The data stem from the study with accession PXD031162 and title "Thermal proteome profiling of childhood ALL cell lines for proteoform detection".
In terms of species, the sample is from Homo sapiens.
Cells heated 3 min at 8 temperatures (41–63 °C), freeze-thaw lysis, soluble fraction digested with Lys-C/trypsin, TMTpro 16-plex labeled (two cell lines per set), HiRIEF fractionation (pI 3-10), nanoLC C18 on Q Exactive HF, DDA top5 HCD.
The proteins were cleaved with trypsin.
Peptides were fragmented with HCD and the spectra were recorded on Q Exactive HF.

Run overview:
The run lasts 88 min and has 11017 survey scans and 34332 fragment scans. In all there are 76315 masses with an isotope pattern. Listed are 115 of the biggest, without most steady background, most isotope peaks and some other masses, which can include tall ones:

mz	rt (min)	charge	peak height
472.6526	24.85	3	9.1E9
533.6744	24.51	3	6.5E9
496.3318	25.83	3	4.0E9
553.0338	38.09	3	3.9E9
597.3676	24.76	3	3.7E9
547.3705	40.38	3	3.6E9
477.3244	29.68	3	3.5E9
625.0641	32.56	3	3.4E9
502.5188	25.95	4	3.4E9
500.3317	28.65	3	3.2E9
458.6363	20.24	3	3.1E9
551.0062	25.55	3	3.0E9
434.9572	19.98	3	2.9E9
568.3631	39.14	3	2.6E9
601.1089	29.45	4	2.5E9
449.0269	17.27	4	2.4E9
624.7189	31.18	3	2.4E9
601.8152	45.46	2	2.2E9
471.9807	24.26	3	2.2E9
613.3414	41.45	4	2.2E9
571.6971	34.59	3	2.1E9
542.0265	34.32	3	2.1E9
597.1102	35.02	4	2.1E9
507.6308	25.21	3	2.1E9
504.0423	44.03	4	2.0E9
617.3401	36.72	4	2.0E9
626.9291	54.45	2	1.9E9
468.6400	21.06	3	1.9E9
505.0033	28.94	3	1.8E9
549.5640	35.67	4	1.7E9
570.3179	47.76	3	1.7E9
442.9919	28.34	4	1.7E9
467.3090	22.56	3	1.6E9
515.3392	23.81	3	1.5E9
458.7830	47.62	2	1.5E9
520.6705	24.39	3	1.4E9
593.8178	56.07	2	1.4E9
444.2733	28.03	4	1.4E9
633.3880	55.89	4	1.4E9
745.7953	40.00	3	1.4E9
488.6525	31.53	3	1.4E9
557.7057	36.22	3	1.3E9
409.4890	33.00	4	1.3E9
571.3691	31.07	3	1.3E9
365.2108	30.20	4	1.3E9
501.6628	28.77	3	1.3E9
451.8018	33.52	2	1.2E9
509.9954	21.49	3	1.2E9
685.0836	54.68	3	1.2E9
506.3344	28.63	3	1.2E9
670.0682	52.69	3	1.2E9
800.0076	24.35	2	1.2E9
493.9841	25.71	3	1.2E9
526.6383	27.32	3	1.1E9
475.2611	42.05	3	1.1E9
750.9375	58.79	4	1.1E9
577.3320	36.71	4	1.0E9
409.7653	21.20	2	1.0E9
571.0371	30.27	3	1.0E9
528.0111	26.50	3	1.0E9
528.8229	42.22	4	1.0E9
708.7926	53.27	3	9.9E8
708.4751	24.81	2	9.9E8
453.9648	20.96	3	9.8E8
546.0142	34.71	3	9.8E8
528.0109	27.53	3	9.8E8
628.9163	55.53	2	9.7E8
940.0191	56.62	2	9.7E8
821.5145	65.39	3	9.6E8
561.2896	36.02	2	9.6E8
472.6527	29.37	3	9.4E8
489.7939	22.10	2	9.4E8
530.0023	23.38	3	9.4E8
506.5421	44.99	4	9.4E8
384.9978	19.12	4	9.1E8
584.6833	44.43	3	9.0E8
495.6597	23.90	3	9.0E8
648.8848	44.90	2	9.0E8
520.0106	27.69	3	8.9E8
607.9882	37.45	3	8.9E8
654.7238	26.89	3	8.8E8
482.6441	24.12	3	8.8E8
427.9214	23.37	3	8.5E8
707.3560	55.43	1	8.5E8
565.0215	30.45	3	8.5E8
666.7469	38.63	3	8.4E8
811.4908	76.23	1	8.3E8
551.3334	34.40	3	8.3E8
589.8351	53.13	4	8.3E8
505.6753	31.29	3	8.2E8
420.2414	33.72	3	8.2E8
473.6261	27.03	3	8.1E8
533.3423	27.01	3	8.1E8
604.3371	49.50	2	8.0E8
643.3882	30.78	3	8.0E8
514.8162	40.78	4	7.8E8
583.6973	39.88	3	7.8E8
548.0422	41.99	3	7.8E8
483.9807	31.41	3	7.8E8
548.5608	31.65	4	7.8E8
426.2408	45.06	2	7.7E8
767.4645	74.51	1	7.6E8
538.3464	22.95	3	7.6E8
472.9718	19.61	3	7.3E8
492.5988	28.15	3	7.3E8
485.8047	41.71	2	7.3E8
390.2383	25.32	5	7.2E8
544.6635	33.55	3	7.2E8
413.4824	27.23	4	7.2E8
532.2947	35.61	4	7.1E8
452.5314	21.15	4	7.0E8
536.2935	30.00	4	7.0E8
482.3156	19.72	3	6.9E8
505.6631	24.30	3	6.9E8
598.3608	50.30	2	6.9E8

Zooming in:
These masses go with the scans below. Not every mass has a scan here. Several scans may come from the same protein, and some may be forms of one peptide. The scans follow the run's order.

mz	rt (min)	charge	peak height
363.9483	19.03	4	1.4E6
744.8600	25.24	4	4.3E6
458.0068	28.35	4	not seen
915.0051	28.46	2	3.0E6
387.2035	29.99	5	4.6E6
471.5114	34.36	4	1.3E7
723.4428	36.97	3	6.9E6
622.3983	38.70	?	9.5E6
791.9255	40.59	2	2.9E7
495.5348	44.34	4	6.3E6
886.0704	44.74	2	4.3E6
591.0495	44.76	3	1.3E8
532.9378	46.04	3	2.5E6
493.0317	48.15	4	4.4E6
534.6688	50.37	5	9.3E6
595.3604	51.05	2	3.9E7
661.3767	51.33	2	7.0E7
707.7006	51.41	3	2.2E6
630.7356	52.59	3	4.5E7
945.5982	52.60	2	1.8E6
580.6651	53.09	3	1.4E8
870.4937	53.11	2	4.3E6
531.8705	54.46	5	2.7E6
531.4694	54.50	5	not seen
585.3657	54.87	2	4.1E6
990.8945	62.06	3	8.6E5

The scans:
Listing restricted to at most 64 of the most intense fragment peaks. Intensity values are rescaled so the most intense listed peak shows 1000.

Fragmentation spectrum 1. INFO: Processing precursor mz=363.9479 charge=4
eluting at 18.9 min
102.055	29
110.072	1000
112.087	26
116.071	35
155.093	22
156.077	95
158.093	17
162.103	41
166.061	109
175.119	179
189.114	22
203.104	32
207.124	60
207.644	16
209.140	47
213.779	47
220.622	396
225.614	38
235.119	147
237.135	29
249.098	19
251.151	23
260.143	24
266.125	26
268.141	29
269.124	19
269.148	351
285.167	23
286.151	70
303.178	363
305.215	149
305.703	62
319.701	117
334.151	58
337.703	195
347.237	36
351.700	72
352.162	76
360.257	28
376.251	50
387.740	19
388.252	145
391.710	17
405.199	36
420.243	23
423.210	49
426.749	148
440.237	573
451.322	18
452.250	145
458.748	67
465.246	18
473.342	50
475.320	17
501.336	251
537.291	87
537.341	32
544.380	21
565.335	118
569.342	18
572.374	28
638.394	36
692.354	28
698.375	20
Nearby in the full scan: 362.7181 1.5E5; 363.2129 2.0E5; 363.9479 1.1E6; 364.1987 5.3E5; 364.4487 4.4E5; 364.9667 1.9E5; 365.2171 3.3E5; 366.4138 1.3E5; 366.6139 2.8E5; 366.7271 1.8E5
Suggested sequence: [TMTpro]-M[Oxidation]LHVDPHQR
Estimated confidence: very strong, 99%
From: Ribosomal protein S6 kinase alpha-1 (RPS6KA1, Q15418) (or a close relative)
Matched peaks: 110.072: imm H, 112.087: imm R-17, 158.093: y1-17, 175.119: y1, 207.124: int(PH-28), 209.140: int(HV-28), 220.622: y3^2, 235.119: int(PH), 237.135: int(HV), 251.151: int(LH), 266.125: int(HQ), 269.148: y4^2, 285.167: y2-18, 286.151: y2-17, 303.178: y2, 305.215: tag ion, 351.700: b3^2, 352.162: int(HVD), 423.210: y3-17, 440.237: y3, 452.250: b1, 458.748: b5^2, 465.246: int(LHVD), 501.336: b2-64, 537.291: y4, 537.341: a2, 565.335: b2, 638.394: b3-64

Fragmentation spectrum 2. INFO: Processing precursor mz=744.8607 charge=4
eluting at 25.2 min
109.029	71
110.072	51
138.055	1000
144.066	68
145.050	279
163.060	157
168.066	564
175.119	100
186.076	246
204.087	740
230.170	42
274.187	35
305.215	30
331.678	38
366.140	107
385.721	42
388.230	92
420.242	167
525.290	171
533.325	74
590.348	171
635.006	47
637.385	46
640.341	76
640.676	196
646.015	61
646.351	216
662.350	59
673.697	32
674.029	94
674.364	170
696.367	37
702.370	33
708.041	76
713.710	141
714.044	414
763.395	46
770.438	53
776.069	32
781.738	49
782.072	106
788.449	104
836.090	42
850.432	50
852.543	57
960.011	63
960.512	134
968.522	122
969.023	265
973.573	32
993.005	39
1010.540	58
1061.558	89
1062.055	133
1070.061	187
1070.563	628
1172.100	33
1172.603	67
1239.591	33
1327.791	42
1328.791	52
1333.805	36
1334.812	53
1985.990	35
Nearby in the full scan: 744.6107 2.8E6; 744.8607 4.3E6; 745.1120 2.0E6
Suggested sequence: [TMTpro]-DLGPTLANSTHHNVR with an N-glycan of about 1038 Da, composition not settled, taking the precursor as the M+2 isotope peak
Estimated confidence: strong, 90%
From: Lysosomal acid glucosylceramidase (GBA1, P04062)
Matched peaks: 110.072: imm H, 138.055: HexNAc fragment, 144.066: HexNAc fragment, 168.066: HexNAc-2H2O, 175.119: y1, 186.076: HexNAc-H2O, 204.087: HexNAc, 274.187: y2, 305.215: tag ion, 331.678: y5^2, 366.140: HexHexNAc, 388.230: y3, 420.242: b1, 525.290: y4, 533.325: b2, 590.348: b3, 646.015: Y0^3, 662.350: y5, 713.710: Y1^3, 763.395: y6, 770.438: b5-18, 788.449: b5, 850.432: y7, 968.522: Y0^2, 969.023: Y0^2 13C, 1070.061: Y1^2

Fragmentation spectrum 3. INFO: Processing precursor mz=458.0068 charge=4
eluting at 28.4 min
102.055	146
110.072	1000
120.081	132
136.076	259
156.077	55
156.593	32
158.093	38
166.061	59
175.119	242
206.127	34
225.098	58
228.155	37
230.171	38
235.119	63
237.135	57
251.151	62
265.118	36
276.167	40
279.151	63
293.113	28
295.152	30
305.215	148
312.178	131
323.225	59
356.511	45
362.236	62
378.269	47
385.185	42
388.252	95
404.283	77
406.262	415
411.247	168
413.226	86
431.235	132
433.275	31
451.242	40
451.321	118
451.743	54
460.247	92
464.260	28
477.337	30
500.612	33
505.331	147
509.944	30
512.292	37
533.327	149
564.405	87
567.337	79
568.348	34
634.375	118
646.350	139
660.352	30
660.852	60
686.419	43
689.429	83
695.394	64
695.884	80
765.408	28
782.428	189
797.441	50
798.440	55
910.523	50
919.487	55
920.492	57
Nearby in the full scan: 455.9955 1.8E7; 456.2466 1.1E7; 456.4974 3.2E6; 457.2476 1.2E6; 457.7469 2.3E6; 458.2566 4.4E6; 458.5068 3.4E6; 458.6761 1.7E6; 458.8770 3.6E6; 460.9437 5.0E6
Suggested sequence: [TMTpro]-TVEYLHSQGVVHR
Estimated confidence: very strong, 99%
From: Ribosomal protein S6 kinase alpha-1 (RPS6KA1, Q15418)
Matched peaks: 102.055: imm E, 110.072: imm H, 136.076: imm Y, 156.593: y2^2, 158.093: y1-17, 175.119: y1, 206.127: y3^2, 225.098: int(HS), 237.135: int(VH), 251.151: int(LH), 265.118: int(EY-28), 293.113: int(EY), 295.152: y2-17, 305.215: tag ion, 312.178: y2, 378.269: a1, 406.262: b1, 411.247: y3, 451.242: y8-18^2, 460.247: y8^2, 477.337: a2, 505.331: b2, 567.337: y5, 634.375: b3, 660.352: b9^2, 695.394: y6, 765.408: y7-17, 782.428: y7, 797.441: b4, 910.523: b5, 919.487: y8, 920.492: y8 13C

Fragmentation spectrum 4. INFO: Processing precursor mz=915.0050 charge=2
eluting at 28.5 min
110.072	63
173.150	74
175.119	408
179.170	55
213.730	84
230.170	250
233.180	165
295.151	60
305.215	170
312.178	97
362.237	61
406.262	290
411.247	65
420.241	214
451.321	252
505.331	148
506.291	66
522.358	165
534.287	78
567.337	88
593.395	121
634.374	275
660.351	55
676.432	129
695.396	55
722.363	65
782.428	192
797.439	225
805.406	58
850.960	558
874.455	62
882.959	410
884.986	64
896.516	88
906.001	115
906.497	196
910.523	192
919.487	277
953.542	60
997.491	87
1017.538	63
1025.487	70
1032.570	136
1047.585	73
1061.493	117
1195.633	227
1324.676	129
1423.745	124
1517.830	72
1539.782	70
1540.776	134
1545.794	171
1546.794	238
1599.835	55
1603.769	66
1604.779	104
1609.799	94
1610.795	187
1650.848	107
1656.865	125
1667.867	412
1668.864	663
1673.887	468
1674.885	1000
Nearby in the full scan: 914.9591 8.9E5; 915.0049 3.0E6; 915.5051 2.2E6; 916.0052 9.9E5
The same neutral mass as scan 3, in a different charge state and at about the same time. Shared peaks include scan 3's b9^2, y1, y2, y3, y5, y6, y7 and y8.
Suggested sequence: [TMTpro]-TVEYLHSQGVVHR
Estimated confidence: very strong, 99%
From: Ribosomal protein S6 kinase alpha-1 (RPS6KA1, Q15418)
Matched peaks: 110.072: imm H, 175.119: y1, 295.151: y2-17, 305.215: tag ion, 312.178: y2, 406.262: b1, 411.247: y3, 505.331: b2, 567.337: y5, 634.374: b3, 660.351: b9^2, 695.396: y6, 782.428: y7, 797.439: b4, 906.001: p-18^2, 906.497: p-17^2, 910.523: b5, 919.487: y8, 1032.570: y9, 1047.585: b6, 1195.633: y10, 1324.676: y11, 1423.745: y12, 1517.830: b11

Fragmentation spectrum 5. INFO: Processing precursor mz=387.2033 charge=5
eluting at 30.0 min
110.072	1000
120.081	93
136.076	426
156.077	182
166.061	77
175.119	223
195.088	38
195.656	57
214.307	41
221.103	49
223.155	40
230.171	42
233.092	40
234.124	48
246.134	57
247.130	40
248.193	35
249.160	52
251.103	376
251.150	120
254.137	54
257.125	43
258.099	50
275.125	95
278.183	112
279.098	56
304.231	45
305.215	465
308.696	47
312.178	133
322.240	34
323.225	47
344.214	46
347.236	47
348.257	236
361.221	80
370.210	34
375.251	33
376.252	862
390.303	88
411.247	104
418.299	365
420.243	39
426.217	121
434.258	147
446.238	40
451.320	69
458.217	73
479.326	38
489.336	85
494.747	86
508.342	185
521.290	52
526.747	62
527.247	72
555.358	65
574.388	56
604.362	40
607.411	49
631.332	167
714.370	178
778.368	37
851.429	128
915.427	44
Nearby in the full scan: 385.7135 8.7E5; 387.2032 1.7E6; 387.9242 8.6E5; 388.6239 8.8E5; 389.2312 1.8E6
Suggested sequence: [TMTpro]-ALDYIHHM[Oxidation]GYVHR
Estimated confidence: very strong, 99%
From: STE20-related kinase adapter protein alpha (STRADA, Q7RTN6)
Matched peaks: 110.072: imm H, 136.076: imm Y, 175.119: y1, 223.155: int(IH-28), 247.130: int(HH-28), 251.103: int(DY-28), 251.150: int(IH), 275.125: int(HH), 279.098: int(DY), 305.215: tag ion, 312.178: y2, 348.257: a1, 376.252: b1, 411.247: y3, 426.217: y7-64^2, 458.217: y7^2, 489.336: b2, 494.747: y8-64^2, 526.747: y8^2, 527.247: y8^2 13C, 604.362: b3, 631.332: y5, 714.370: y6-64, 778.368: y6, 851.429: y7-64, 915.427: y7

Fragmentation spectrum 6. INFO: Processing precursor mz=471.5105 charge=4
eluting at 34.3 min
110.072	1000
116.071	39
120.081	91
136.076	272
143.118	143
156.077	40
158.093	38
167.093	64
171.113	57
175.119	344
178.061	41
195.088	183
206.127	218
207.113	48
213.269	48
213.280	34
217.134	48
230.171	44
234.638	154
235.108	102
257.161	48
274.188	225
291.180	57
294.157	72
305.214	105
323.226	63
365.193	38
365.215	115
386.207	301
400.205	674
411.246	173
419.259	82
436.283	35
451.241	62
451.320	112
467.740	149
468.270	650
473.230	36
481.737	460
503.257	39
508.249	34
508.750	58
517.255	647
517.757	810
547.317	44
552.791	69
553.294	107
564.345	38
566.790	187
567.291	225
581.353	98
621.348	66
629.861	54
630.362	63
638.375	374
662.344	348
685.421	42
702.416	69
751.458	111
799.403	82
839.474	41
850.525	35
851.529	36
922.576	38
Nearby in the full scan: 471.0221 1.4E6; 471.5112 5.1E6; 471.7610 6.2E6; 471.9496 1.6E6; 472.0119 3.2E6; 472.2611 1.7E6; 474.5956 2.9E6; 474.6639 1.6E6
Suggested sequence: [TMTpro]-NQDHYAVLGLGHVR
Estimated confidence: very strong, 99%
From: DnaJ homolog subfamily C member 2 (DNAJC2, Q99543)
Matched peaks: 110.072: imm H, 136.076: imm Y, 143.118: int(AV-28), 158.093: y1-17, 167.093: int(GH-28), 171.113: int(AV), 175.119: y1, 195.088: int(GH), 206.127: y3^2, 207.113: int(YA-28), 234.638: y4^2, 235.108: int(YA), 257.161: y2-17, 274.188: y2, 291.180: y5^2, 294.157: int(GHV), 305.214: tag ion, 365.193: int(GLGH), 400.205: b4^2, 411.246: y3, 419.259: b1, 451.241: y4-17, 468.270: y4, 481.737: b5^2, 508.249: b6-18^2, 517.255: b6^2, 517.757: b6^2 13C, 547.317: b2, 566.790: b7^2, 567.291: b7^2 13C, 581.353: y5, 621.348: y6-17, 638.375: y6, 662.344: b3, 751.458: y7, 799.403: b4, 850.525: y8, 851.529: y8 13C

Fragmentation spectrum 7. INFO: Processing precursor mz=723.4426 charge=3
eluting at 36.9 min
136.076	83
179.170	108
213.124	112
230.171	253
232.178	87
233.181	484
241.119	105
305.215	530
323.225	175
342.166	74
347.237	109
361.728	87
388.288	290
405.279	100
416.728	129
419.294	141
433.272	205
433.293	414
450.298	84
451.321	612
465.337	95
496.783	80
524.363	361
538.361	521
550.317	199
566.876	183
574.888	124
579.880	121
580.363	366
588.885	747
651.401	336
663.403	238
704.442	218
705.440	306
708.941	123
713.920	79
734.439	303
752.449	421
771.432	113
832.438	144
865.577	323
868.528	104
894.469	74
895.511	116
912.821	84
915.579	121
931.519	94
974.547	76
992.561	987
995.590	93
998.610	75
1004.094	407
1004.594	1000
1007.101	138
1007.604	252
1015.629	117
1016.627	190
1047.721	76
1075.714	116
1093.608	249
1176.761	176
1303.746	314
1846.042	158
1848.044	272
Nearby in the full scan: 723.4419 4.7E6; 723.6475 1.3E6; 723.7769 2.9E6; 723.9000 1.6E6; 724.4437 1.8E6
Suggested sequence: [TMTpro]-QK[TMTpro]PITPE[Methyl]TAEK[TMTpro]
Estimated confidence: strong, 90%
From: Cell division control protein 42 homolog (CDC42, P60953)
Matched peaks: 213.124: int(PE[Methyl]-28), 241.119: int(PE[Methyl]), 305.215: tag ion, 342.166: int(TPE[Methyl]), 405.279: a1, 433.272: b1, 433.293: b2^2, 451.321: y1, 496.783: y6^2, 538.361: b4^2, 579.880: b5-18^2, 580.363: y2, 588.885: b5^2, 651.401: y3, 708.941: b7^2, 734.439: y4-18, 752.449: y4, 865.577: b2, 868.528: y10^2, 895.511: y5, 974.547: y6-18, 992.561: y6, 1047.721: a4, 1075.714: b4, 1093.608: y7, 1176.761: b5, 1303.746: y9

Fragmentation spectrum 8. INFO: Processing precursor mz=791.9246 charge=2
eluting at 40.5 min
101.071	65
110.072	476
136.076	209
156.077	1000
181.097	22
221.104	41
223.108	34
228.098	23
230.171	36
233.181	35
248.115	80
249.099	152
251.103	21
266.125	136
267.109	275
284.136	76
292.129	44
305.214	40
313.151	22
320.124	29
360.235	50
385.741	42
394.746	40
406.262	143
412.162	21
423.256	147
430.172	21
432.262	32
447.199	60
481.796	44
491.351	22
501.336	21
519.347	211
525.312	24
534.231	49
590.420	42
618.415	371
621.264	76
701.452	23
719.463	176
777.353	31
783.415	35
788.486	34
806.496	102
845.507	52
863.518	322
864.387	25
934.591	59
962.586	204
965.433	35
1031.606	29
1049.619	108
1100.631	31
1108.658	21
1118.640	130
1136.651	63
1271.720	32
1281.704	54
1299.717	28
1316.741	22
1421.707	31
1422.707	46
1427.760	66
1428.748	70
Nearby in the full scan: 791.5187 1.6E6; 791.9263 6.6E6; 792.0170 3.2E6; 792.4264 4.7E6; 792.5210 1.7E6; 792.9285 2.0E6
Suggested sequence: [TMTpro]-TLVTSGVSSYQH
Estimated confidence: very strong, 99%
From: Exportin-T (XPOT, O43592)
Matched peaks: 101.071: imm Q, 110.072: imm H, 136.076: imm Y, 156.077: y1, 223.108: int(SY-28), 251.103: int(SY), 266.125: y2-18, 267.109: y2-17, 284.136: y2, 292.129: int(YQ), 305.214: tag ion, 406.262: b1, 430.172: y3-17, 447.199: y3, 491.351: a2, 501.336: b2-18, 519.347: b2, 534.231: y4, 590.420: a3, 618.415: b3, 621.264: y5, 701.452: b4-18, 719.463: b4, 777.353: y7, 783.415: p-17^2, 788.486: b5-18, 806.496: b5, 845.507: b6-18, 863.518: b6, 864.387: y8, 934.591: a7, 962.586: b7, 965.433: y9, 1031.606: b8-18, 1049.619: b8, 1108.658: a9, 1118.640: b9-18, 1136.651: b9, 1271.720: a10, 1281.704: b10-18, 1299.717: b10, 1427.760: b11

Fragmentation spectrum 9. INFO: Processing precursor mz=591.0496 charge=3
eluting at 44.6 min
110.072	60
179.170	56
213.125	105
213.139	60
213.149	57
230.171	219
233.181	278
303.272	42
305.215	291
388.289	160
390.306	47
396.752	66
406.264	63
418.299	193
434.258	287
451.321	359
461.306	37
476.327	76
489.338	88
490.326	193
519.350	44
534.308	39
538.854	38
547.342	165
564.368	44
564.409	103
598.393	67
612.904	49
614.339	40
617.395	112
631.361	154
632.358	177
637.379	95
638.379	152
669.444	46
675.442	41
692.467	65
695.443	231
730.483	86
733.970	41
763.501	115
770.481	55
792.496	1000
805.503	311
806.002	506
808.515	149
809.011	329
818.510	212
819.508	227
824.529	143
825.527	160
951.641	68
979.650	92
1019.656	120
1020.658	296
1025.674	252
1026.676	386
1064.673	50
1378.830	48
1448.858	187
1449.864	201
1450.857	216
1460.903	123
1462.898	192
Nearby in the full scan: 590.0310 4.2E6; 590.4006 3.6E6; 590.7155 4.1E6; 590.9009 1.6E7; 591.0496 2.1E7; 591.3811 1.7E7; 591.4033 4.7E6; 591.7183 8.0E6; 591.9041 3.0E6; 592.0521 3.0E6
Suggested sequence: [TMTpro]-EIK[TMTpro]PPFK[TMTpro]
Estimated confidence: very strong, 99%
From: Ribosomal protein S6 kinase alpha-1 (RPS6KA1, Q15418) (or a close relative)
Matched peaks: 305.215: tag ion, 396.752: y4^2, 406.264: a1, 434.258: b1, 451.321: y1, 490.326: b3^2, 519.350: a2, 538.854: b4^2, 547.342: b2, 598.393: y2, 612.904: y5^2, 669.444: y6^2, 695.443: y3, 792.496: y4, 979.650: b3

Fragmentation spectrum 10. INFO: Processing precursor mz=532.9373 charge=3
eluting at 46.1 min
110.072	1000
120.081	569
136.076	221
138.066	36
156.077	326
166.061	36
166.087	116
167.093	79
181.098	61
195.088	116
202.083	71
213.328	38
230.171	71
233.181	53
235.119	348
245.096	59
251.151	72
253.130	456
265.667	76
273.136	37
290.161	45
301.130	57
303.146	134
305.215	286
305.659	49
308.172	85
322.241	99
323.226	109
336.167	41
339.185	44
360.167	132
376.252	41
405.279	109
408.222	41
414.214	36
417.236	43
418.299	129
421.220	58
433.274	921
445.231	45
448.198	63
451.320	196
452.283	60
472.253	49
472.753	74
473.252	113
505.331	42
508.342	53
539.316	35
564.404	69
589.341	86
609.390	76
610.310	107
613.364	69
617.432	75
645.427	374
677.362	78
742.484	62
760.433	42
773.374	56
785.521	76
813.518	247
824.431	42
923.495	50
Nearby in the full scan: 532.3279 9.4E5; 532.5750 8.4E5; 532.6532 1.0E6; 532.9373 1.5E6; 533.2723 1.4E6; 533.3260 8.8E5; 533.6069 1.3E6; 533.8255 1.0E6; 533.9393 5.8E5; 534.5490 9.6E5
Suggested sequence: [TMTpro]-QPM[Oxidation]FYHLGHF
Estimated confidence: very strong, 99%
From: Lysosomal acid glucosylceramidase (GBA1, P04062)
Matched peaks: 110.072: imm H, 120.081: imm F, 136.076: imm Y, 166.087: y1, 167.093: int(GH-28), 195.088: int(GH), 245.096: int(PM[Oxidation]), 251.151: int(HL), 273.136: int(YH-28), 301.130: int(YH), 303.146: y2, 305.215: tag ion, 305.659: y5^2, 308.172: int(HLG), 360.167: y3, 405.279: a1, 414.214: int(YHL), 433.274: b1, 445.231: int(HLGH), 448.198: int(FYH), 473.252: y4, 610.310: y5, 613.364: b3-64, 677.362: b3, 760.433: b4-64, 773.374: y6, 824.431: b4, 923.495: b5-64

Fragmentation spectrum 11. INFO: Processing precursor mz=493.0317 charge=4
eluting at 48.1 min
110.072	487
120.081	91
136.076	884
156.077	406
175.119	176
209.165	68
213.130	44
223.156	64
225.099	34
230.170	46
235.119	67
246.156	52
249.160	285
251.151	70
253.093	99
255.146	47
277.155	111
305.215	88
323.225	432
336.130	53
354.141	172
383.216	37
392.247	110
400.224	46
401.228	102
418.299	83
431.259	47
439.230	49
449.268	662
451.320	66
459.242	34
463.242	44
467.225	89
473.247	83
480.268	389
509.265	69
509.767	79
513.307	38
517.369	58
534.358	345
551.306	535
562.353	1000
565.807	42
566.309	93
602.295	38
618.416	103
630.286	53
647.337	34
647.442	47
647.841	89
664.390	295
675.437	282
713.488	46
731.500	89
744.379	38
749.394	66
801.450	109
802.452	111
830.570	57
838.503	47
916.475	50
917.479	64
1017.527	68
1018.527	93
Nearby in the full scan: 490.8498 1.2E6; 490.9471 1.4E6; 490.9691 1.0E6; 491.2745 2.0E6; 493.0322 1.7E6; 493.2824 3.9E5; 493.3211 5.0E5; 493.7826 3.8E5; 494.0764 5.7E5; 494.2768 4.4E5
Suggested sequence: [TMTpro]-SGLIYLTN[Deamidated]HIAPHAR isolated at M+1
Estimated confidence: strong, 90%
From: DNA-binding protein Ikaros (IKZF1, Q13422)
Matched peaks: 110.072: imm H, 136.076: imm Y, 175.119: y1, 223.156: int(HI-28), 225.099: int(N[Deamidated]H-28), 235.119: int(PH), 246.156: y2, 249.160: int(IY-28), 251.151: int(HI), 253.093: int(N[Deamidated]H), 277.155: int(IY), 305.215: tag ion, 336.130: int(TN[Deamidated]H-18), 354.141: int(TN[Deamidated]H), 383.216: y3, 392.247: b1, 401.228: y7^2, 431.259: b2-18, 449.268: b2, 463.242: y4-17, 467.225: int(LTN[Deamidated]H), 480.268: y4, 509.265: y9^2, 509.767: y9^2 13C, 534.358: a3, 551.306: y5, 562.353: b3, 565.807: y10^2, 566.309: y10^2 13C, 647.337: y11^2, 647.442: a4, 647.841: y11^2 13C, 664.390: y6, 675.437: b4, 801.450: y7, 802.452: y7 13C, 838.503: b5, 916.475: y8, 917.479: y8 13C, 1017.527: y9, 1018.527: y9 13C

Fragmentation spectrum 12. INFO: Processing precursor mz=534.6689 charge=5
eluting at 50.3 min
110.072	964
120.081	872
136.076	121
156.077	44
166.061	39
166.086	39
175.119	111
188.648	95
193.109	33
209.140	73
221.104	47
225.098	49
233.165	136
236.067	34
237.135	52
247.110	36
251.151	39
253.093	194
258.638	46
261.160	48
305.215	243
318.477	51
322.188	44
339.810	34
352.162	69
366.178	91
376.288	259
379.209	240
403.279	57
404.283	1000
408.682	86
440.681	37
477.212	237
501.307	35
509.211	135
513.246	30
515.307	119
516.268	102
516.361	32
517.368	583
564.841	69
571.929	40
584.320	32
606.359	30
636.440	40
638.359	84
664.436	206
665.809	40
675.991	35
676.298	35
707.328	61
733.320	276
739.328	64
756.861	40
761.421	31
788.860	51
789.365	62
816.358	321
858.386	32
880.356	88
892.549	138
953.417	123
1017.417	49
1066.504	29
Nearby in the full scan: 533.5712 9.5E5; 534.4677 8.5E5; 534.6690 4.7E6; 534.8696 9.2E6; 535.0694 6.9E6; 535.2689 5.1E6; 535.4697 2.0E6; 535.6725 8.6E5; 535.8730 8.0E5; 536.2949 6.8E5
Suggested sequence: [TMTpro]-VLFLDHVM[Oxidation]YTIHM[Oxidation]GC[Carbamidomethyl]HGFR
Estimated confidence: very strong, 99%
From: DNA-binding protein Ikaros (IKZF1, Q13422)
Matched peaks: 110.072: imm H, 120.081: imm F, 136.076: imm Y, 175.119: y1, 209.140: int(HV-28), 225.098: int(DH-28), 233.165: int(LF-28), 237.135: int(HV), 247.110: int(VM[Oxidation]), 251.151: int(IH), 253.093: int(DH), 258.638: y4^2, 261.160: int(LF), 305.215: tag ion, 322.188: y2, 339.810: y8^3, 352.162: int(DHV), 366.178: int(LDH), 376.288: a1, 379.209: y3, 404.283: b1, 408.682: y7-64^2, 440.681: y7^2, 477.212: y8-64^2, 509.211: y8^2, 513.246: int(FLDH), 515.307: b6^2, 516.268: y4, 517.368: b2, 564.841: b7^2, 636.440: a3, 638.359: b8^2, 664.436: b3, 676.298: y5, 733.320: y6, 816.358: y7-64, 880.356: y7, 892.549: b5, 953.417: y8-64, 1017.417: y8, 1066.504: y9-64

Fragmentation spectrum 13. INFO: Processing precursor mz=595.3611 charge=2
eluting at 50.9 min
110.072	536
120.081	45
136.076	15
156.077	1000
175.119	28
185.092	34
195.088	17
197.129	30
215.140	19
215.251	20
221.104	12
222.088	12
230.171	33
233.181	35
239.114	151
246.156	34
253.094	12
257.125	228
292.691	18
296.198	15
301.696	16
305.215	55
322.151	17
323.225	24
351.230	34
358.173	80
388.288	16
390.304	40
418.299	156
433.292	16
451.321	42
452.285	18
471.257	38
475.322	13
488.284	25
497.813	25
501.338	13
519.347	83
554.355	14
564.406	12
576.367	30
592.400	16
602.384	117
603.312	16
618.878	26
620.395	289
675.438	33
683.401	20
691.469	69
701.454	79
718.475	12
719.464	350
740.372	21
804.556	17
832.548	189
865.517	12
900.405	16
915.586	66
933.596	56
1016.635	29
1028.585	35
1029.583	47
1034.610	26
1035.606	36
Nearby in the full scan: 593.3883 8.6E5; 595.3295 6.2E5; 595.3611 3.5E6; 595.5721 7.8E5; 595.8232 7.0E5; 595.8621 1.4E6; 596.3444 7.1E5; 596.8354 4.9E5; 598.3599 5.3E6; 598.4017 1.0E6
Suggested sequence: [TMTpro]-LTTVLTTH
Estimated confidence: very strong, 99%
From: Hydroxyacylglutathione hydrolase, mitochondrial (HAGH, Q16775)
Matched peaks: 110.072: imm H, 156.077: y1, 197.129: int(LT-18), 215.140: int(LT), 239.114: y2-18, 257.125: y2, 305.215: tag ion, 358.173: y3, 390.304: a1, 418.299: b1, 471.257: y4, 501.338: b2-18, 519.347: b2, 592.400: a3, 602.384: b3-18, 620.395: b3, 691.469: a4, 701.454: b4-18, 719.464: b4, 804.556: a5, 832.548: b5, 915.586: b6-18, 933.596: b6, 1016.635: b7-18

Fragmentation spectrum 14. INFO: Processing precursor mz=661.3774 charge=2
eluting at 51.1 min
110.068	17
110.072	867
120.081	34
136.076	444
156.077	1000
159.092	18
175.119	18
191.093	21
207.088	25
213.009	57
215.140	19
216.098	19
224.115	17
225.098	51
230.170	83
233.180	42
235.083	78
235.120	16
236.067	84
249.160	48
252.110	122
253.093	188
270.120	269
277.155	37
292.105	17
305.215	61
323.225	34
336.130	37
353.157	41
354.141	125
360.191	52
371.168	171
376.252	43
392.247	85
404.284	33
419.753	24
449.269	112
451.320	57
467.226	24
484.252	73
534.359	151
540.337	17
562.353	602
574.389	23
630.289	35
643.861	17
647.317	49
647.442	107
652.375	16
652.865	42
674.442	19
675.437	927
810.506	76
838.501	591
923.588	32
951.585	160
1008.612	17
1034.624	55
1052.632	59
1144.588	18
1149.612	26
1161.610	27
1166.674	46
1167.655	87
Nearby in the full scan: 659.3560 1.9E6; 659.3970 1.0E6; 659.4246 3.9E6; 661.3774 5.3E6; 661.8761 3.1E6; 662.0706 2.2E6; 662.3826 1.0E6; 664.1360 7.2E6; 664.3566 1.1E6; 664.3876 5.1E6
Suggested sequence: [TMTpro]-SGLIYLTNH
Estimated confidence: very strong, 99%
From: DNA-binding protein Ikaros (IKZF1, Q13422)
Matched peaks: 110.072: imm H, 136.076: imm Y, 156.077: y1, 215.140: int(LT), 216.098: int(TN), 249.160: int(IY-28), 252.110: y2-18, 253.093: y2-17, 270.120: y2, 277.155: int(IY), 305.215: tag ion, 353.157: y3-18, 354.141: y3-17, 371.168: y3, 392.247: b1, 449.269: b2, 467.226: y4-17, 484.252: y4, 534.359: a3, 562.353: b3, 630.289: y5-17, 647.317: y5, 647.442: a4, 652.375: p-18^2, 652.865: p-17^2, 675.437: b4, 810.506: a5, 838.501: b5, 923.588: a6, 951.585: b6, 1034.624: b7-18, 1052.632: b7, 1166.674: b8

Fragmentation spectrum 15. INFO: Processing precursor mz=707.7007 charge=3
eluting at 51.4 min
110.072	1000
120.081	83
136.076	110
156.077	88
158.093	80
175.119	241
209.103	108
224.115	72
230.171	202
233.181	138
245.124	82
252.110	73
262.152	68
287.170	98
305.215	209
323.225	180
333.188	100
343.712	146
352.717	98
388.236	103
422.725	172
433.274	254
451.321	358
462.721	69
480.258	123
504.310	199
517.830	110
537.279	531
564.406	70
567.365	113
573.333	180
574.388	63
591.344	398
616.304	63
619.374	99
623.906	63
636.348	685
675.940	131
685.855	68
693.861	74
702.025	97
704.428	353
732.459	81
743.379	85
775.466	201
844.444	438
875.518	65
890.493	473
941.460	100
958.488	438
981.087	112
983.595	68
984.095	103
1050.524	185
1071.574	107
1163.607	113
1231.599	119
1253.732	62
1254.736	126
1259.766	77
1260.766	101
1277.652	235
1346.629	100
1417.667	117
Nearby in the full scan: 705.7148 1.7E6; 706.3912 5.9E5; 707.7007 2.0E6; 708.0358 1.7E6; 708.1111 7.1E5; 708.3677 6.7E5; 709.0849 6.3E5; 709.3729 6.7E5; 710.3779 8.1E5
Suggested sequence: [TMTpro]-QASLADC[Carbamidomethyl]LNHAVGFASR
Estimated confidence: very strong, 99%
From: Exportin-T (XPOT, O43592)
Matched peaks: 110.072: imm H, 120.081: imm F, 158.093: y1-17, 175.119: y1, 209.103: int(HA), 224.115: int(NH-28), 245.124: y2-17, 252.110: int(NH), 262.152: y2, 305.215: tag ion, 333.188: y3, 422.725: y8^2, 433.274: b1, 480.258: y4, 504.310: b2, 537.279: y5, 573.333: b3-18, 591.344: b3, 616.304: y11^2, 636.348: y6, 702.025: p-17^3, 704.428: b4, 743.379: b11^2, 775.466: b5, 844.444: y8, 890.493: b6, 941.460: y9-17, 958.488: y9, 1050.524: b7, 1071.574: y10, 1163.607: b8, 1231.599: y11, 1277.652: b9, 1346.629: y12, 1417.667: y13

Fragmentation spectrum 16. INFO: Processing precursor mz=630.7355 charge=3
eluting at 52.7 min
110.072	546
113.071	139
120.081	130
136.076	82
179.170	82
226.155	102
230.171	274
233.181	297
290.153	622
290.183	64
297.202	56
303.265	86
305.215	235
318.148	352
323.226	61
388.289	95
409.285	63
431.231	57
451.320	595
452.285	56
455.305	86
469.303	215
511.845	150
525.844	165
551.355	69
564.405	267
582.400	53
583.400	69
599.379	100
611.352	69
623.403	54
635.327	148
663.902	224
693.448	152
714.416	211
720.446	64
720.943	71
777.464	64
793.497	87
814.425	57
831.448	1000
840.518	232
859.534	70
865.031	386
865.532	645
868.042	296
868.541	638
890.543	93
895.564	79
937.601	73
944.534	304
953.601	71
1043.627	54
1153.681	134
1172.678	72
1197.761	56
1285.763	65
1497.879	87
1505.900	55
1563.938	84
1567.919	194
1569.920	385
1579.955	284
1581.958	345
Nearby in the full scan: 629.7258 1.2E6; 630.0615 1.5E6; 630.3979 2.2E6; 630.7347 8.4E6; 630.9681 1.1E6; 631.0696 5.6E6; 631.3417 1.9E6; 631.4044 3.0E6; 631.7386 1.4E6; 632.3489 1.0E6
Suggested sequence: [TMTpro]-K[TMTpro]GE[Methyl]IFELK[TMTpro]
Estimated confidence: strong, 90%
From: AP-2 complex subunit beta (AP2B1, P63010) (or a close relative)
Matched peaks: 120.081: imm F, 305.215: tag ion, 451.320: y1, 469.303: b3^2, 525.844: b4^2, 564.405: y2, 599.379: b5^2, 663.902: b6^2, 693.448: y3, 720.446: b7^2, 720.943: b7^2 13C, 840.518: y4, 937.601: b3, 953.601: y5, 1153.681: y7, 1197.761: b5

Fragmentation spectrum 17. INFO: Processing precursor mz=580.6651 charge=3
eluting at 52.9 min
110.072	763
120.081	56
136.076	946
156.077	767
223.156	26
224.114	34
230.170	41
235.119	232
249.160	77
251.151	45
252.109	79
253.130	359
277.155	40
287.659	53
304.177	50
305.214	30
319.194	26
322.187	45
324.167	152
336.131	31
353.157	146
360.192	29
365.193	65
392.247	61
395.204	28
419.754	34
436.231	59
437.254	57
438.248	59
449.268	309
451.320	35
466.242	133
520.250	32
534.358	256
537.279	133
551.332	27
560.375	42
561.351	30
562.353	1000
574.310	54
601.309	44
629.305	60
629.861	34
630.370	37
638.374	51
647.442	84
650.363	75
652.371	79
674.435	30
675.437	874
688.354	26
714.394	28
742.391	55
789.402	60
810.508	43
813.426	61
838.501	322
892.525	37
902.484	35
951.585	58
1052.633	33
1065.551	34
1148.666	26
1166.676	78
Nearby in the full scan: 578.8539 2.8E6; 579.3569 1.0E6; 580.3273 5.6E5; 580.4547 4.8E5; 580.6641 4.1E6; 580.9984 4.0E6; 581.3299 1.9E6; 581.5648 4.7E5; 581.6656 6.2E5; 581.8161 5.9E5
Against scan 14, this peptide measures about 418.23 Da heavier. Shared peaks include scan 14's b2, b3, b4, b5, b6, b7, b8 and y1. Moved by the same mass: scan 14's y2 to 688.354 (y6 here), y3 to 789.402 (y7 here), y4 to 902.484 (y8 here), y5 to 1065.551 (y9 here).
Suggested sequence: [TMTpro]-SGLIYLTNHIAPH
Estimated confidence: very strong, 99%
From: DNA-binding protein Ikaros (IKZF1, Q13422)
Matched peaks: 110.072: imm H, 136.076: imm Y, 156.077: y1, 223.156: int(HI-28), 224.114: int(NH-28), 235.119: y2-18, 249.160: int(IY-28), 251.151: int(HI), 252.109: int(NH), 253.130: y2, 277.155: int(IY), 287.659: y5^2, 305.214: tag ion, 322.187: int(HIA), 324.167: y3, 353.157: int(TNH), 365.193: int(NHI), 392.247: b1, 395.204: y7^2, 436.231: int(NHIA), 437.254: y4, 449.268: b2, 466.242: int(LTNH), 534.358: a3, 562.353: b3, 574.310: y5, 647.442: a4, 652.371: b9^2, 675.437: b4, 688.354: y6, 789.402: y7, 810.508: a5, 838.501: b5, 902.484: y8, 951.585: b6, 1052.633: b7, 1065.551: y9, 1148.666: b8-18, 1166.676: b8

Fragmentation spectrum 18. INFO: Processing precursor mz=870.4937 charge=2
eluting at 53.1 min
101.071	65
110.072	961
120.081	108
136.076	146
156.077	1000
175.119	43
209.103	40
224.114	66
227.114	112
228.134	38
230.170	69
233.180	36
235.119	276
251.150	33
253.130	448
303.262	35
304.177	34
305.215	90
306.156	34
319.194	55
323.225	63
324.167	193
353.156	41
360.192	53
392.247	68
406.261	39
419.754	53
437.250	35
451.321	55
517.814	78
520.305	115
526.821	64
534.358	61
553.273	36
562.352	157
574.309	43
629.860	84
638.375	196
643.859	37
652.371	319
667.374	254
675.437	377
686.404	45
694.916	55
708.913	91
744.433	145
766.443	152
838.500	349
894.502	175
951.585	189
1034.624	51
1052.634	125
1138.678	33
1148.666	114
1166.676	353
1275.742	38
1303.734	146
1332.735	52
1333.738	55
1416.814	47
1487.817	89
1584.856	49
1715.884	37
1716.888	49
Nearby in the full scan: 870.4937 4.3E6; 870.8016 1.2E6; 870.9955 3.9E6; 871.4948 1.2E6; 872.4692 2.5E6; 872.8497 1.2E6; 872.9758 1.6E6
The same neutral mass as scan 17, at another charge and at about the same time. Shared peaks include scan 17's b7, b8, b9^2, y1, y2, y3, y4 and y5.
Suggested sequence: [TMTpro]-SGLIYLTNHIAPH
Estimated confidence: very strong, 99%
From: DNA-binding protein Ikaros (IKZF1, Q13422)
Matched peaks: 110.072: imm H, 136.076: imm Y, 156.077: y1, 235.119: y2-18, 251.150: int(HI), 253.130: y2, 305.215: tag ion, 306.156: y3-18, 324.167: y3, 353.156: int(TNH), 392.247: b1, 437.250: y4, 534.358: a3, 562.352: b3, 574.309: y5, 643.859: b9-17^2, 652.371: b9^2, 675.437: b4, 708.913: b10^2, 744.433: b11^2, 838.500: b5, 951.585: b6, 1034.624: b7-18, 1052.634: b7, 1138.678: a8, 1148.666: b8-18, 1166.676: b8, 1275.742: a9, 1303.734: b9, 1416.814: b10

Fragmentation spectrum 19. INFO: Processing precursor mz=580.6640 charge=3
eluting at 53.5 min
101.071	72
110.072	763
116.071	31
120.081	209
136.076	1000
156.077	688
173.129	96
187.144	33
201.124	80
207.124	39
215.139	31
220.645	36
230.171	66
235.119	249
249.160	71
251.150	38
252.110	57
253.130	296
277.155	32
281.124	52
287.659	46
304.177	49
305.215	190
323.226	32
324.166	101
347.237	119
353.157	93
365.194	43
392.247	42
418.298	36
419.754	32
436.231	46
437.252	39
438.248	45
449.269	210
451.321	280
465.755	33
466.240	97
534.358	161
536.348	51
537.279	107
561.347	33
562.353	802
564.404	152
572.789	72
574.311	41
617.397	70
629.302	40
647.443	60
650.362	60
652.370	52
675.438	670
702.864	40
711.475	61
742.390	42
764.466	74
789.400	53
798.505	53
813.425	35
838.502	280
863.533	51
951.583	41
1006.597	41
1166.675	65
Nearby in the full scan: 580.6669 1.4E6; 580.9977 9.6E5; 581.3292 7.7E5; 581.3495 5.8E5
Same neutral mass as scan 18, in a different charge state and at about the same time. The peaks in common include scan 18's b6, b8, b9^2, y1, y2, y3, y4 and y5.
Suggested sequence: [TMTpro]-SGLIYLTNHIAPH
Estimated confidence: very strong, 99%
From: DNA-binding protein Ikaros (IKZF1, Q13422)
Matched peaks: 110.072: imm H, 136.076: imm Y, 156.077: y1, 187.144: int(LT-28), 215.139: int(LT), 235.119: y2-18, 249.160: int(IY-28), 251.150: int(HI), 252.110: int(NH), 253.130: y2, 277.155: int(IY), 287.659: y5^2, 305.215: tag ion, 324.166: y3, 353.157: int(TNH), 365.194: int(NHI), 392.247: b1, 436.231: int(NHIA), 437.252: y4, 449.269: b2, 466.240: int(LTNH), 534.358: a3, 562.353: b3, 574.311: y5, 647.443: a4, 652.370: b9^2, 675.438: b4, 789.400: y7, 838.502: b5, 951.583: b6, 1166.675: b8

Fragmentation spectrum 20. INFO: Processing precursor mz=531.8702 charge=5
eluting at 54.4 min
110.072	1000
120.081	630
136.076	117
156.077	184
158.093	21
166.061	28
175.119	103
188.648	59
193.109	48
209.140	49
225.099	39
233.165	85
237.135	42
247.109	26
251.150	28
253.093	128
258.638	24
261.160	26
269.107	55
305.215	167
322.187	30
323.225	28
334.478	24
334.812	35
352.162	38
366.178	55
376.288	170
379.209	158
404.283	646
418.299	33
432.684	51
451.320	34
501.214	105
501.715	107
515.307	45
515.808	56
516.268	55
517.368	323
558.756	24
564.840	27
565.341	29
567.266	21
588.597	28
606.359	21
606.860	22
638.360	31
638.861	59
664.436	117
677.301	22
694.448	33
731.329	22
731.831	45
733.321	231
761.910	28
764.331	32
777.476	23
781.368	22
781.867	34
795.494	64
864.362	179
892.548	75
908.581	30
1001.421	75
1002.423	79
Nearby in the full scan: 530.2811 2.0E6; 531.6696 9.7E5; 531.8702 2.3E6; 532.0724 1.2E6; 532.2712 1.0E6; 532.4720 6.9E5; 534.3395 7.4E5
Suggested sequence: [TMTpro]-VLFLDHVM[Oxidation]YTIHMGC[Carbamidomethyl]HGFR isolated at M+2
Estimated confidence: very strong, 99%
From: DNA-binding protein Ikaros (IKZF1, Q13422)
Matched peaks: 110.072: imm H, 120.081: imm F, 136.076: imm Y, 158.093: y1-17, 175.119: y1, 209.140: int(HV-28), 225.099: int(DH-28), 233.165: int(LF-28), 237.135: int(HV), 247.109: int(VM[Oxidation]), 251.150: int(IH), 253.093: int(DH), 258.638: y4^2, 261.160: int(LF), 269.107: int(HM), 305.215: tag ion, 322.187: y2, 334.478: y8^3, 334.812: y8^3 13C, 352.162: int(DHV), 366.178: int(LDH), 376.288: a1, 379.209: y3, 404.283: b1, 432.684: y7^2, 501.214: y8^2, 501.715: y8^2 13C, 515.307: b6^2, 515.808: b6^2 13C, 516.268: y4, 517.368: b2, 564.840: b7^2, 565.341: b7^2 13C, 638.360: b8^2, 638.861: b8^2 13C, 664.436: b3, 733.321: y6, 864.362: y7, 892.548: b5, 1001.421: y8, 1002.423: y8 13C

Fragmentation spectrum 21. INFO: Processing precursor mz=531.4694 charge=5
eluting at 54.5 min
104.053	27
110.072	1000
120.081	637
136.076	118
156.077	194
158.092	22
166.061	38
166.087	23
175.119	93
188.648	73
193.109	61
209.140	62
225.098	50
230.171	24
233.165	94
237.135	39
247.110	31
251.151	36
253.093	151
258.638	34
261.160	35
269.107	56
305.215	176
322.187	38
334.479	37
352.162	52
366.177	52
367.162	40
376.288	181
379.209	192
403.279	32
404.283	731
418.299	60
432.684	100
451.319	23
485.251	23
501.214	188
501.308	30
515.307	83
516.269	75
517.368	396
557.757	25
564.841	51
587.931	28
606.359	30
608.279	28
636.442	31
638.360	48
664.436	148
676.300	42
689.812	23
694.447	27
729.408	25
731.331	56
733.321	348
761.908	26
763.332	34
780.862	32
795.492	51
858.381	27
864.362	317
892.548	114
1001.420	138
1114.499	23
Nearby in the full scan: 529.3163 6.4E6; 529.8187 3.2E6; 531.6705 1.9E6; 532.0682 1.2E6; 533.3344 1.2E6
Compared with scan 12, this peptide measures about 16.00 Da lighter. Recurring here: that scan's b8^2, y1, y2, y3, y4, y4^2, y5 and y6. Shifted by that mass, divided by the ion's charge: scan 12's y7 to 864.362, y7^2 to 432.684, y8 to 1001.420, y8^2 to 501.214, y8^3 to 334.479.
Suggested sequence: [TMTpro]-VLFLDHVM[Oxidation]YTIHMGC[Carbamidomethyl]HGFR
Estimated confidence: very strong, 99%
From: DNA-binding protein Ikaros (IKZF1, Q13422)
Matched peaks: 104.053: imm M, 110.072: imm H, 120.081: imm F, 136.076: imm Y, 158.092: y1-17, 175.119: y1, 209.140: int(HV-28), 225.098: int(DH-28), 233.165: int(LF-28), 237.135: int(HV), 247.110: int(VM[Oxidation]), 251.151: int(IH), 253.093: int(DH), 258.638: y4^2, 261.160: int(LF), 269.107: int(HM), 305.215: tag ion, 322.187: y2, 334.479: y8^3, 352.162: int(DHV), 366.177: int(LDH), 367.162: y6^2, 376.288: a1, 379.209: y3, 404.283: b1, 432.684: y7^2, 501.214: y8^2, 515.307: b6^2, 516.269: y4, 517.368: b2, 557.757: y9^2, 564.841: b7^2, 587.931: y14^3, 608.279: y10^2, 636.442: a3, 638.360: b8^2, 664.436: b3, 676.300: y5, 689.812: y11^2, 731.331: y12-64^2, 733.321: y6, 763.332: y12^2, 864.362: y7, 892.548: b5, 1001.420: y8, 1114.499: y9

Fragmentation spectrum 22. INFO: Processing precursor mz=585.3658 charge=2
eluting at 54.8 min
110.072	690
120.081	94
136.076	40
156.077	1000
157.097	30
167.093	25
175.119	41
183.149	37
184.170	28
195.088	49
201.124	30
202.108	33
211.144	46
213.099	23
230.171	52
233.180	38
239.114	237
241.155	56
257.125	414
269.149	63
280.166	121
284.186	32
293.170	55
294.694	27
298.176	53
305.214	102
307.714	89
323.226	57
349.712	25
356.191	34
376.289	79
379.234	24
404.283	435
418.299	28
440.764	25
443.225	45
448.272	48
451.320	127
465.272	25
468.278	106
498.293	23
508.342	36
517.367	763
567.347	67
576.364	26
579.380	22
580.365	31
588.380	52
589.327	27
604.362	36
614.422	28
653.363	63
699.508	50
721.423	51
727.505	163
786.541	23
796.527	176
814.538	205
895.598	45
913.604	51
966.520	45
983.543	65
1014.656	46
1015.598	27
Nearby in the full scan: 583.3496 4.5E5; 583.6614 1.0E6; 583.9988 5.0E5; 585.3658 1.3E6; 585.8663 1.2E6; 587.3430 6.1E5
Suggested sequence: [TMTpro]-VLPLSVTH
Estimated confidence: very strong, 99%
From: Dehydrogenase/reductase SDR family member 11 (DHRS11, Q6UWP2) (or a close relative)
Matched peaks: 110.072: imm H, 156.077: y1, 183.149: int(LP-28), 201.124: int(LS), 211.144: int(LP), 239.114: y2-18, 257.125: y2, 280.166: int(PLS-18), 298.176: int(PLS), 305.214: tag ion, 356.191: y3, 376.289: a1, 404.283: b1, 443.225: y4, 498.293: int(PLSVT), 517.367: b2, 576.364: p-18^2, 614.422: b3, 653.363: y6, 699.508: a4, 727.505: b4, 786.541: a5, 796.527: b5-18, 814.538: b5, 895.598: b6-18, 913.604: b6, 1014.656: b7

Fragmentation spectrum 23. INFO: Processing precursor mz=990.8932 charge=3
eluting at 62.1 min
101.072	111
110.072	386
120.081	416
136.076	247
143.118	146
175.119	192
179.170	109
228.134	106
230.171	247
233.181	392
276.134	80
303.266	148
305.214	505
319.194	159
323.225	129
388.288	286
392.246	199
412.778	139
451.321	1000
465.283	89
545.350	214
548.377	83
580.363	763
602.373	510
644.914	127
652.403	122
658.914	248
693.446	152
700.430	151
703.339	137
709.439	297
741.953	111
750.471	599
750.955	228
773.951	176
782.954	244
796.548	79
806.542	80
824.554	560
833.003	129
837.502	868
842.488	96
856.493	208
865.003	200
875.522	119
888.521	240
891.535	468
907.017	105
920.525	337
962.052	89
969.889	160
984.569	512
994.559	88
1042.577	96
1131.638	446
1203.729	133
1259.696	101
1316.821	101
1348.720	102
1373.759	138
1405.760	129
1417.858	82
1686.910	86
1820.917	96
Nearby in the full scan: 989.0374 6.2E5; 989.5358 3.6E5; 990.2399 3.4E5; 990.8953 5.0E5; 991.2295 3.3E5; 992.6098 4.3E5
Suggested sequence: [TMTpro]-SK[TMTpro]PPANITM[Oxidation]FQFFSGIEK[TMTpro]
Estimated confidence: very strong, 99%
From: Protein FAM98A (FAM98A, Q8NCA5)
Matched peaks: 101.072: imm Q, 120.081: imm F, 228.134: int(NI), 276.134: int(FQ), 305.214: tag ion, 392.246: b1, 412.778: b2^2, 451.321: y1, 545.350: b5^2, 580.363: y2, 602.373: b6^2, 658.914: b7^2, 693.446: y3, 700.430: b8-18^2, 709.439: b8^2, 750.471: y4, 773.951: b9-18^2, 782.954: b9^2, 796.548: a2, 806.542: b2-18, 824.554: b2, 837.502: y5, 856.493: b10^2, 920.525: b11^2, 984.569: y6, 1131.638: y7, 1203.729: b6, 1259.696: y8, 1316.821: b7, 1417.858: b8

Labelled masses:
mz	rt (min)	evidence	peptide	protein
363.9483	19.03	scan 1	[TMTpro]-M[Oxidation]LHVDPHQR	RPS6KA1 (or a close relative)
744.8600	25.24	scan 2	[TMTpro]-DLGPTLANSTHHNVR, glycosylated (about 1038 Da of glycan, composition uncertain), taking the precursor as the M+2 isotope peak	GBA1
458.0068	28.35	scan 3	[TMTpro]-TVEYLHSQGVVHR	RPS6KA1
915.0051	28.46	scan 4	[TMTpro]-TVEYLHSQGVVHR	RPS6KA1
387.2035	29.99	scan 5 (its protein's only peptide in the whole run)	[TMTpro]-ALDYIHHM[Oxidation]GYVHR	STRADA (rests on one peptide)
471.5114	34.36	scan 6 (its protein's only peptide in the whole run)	[TMTpro]-NQDHYAVLGLGHVR	DNAJC2 (rests on one peptide)
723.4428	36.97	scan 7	[TMTpro]-QK[TMTpro]PITPE[Methyl]TAEK[TMTpro]	CDC42
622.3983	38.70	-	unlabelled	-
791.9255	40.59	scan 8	[TMTpro]-TLVTSGVSSYQH	XPOT
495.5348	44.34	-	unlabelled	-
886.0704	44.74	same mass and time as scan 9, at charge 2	[TMTpro]-EIK[TMTpro]PPFK[TMTpro]	RPS6KA1 (or a close relative)
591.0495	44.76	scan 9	[TMTpro]-EIK[TMTpro]PPFK[TMTpro]	RPS6KA1 (or a close relative)
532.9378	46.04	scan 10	[TMTpro]-QPM[Oxidation]FYHLGHF	GBA1
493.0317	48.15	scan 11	[TMTpro]-SGLIYLTN[Deamidated]HIAPHAR isolated at M+1	IKZF1
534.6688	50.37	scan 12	[TMTpro]-VLFLDHVM[Oxidation]YTIHM[Oxidation]GC[Carbamidomethyl]HGFR	IKZF1
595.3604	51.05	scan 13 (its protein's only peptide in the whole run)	[TMTpro]-LTTVLTTH	HAGH (rests on one peptide)
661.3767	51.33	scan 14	[TMTpro]-SGLIYLTNH	IKZF1
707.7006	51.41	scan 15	[TMTpro]-QASLADC[Carbamidomethyl]LNHAVGFASR	XPOT
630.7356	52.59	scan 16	[TMTpro]-K[TMTpro]GE[Methyl]IFELK[TMTpro]	AP2B1 (or a close relative)
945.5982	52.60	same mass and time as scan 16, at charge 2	[TMTpro]-K[TMTpro]GE[Methyl]IFELK[TMTpro]	AP2B1 (or a close relative)
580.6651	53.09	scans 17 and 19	[TMTpro]-SGLIYLTNHIAPH	IKZF1
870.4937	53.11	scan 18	[TMTpro]-SGLIYLTNHIAPH	IKZF1
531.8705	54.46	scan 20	[TMTpro]-VLFLDHVM[Oxidation]YTIHMGC[Carbamidomethyl]HGFR isolated at M+2	IKZF1
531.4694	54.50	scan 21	[TMTpro]-VLFLDHVM[Oxidation]YTIHMGC[Carbamidomethyl]HGFR	IKZF1
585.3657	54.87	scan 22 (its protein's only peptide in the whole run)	[TMTpro]-VLPLSVTH	DHRS11 (or a close relative) (rests on one peptide)
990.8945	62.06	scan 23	[TMTpro]-SK[TMTpro]PPANITM[Oxidation]FQFFSGIEK[TMTpro]	FAM98A

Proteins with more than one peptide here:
- Scans 1, 3, 4 and 9: 3 peptides of Ribosomal protein S6 kinase alpha-1 (RPS6KA1, Q15418). These scans cover residues 333-339, 522-534 and 655-663 of its 735 residues. 2 of the peptides could also come from a close relative.
- Scans 2 and 10: 2 peptides of Lysosomal acid glucosylceramidase (GBA1, P04062). These scans cover residues 302-316 and 453-462 of its 536 residues.
- Scans 8 and 15: 2 peptides of Exportin-T (XPOT, O43592). These scans cover residues 484-495 and 644-660 of its 962 residues.
- Scans 11, 12, 14, 17, 18, 19, 20 and 21: 4 peptides of DNA-binding protein Ikaros (IKZF1, Q13422). These scans cover residues 409-423 and 469-487 of its 519 residues.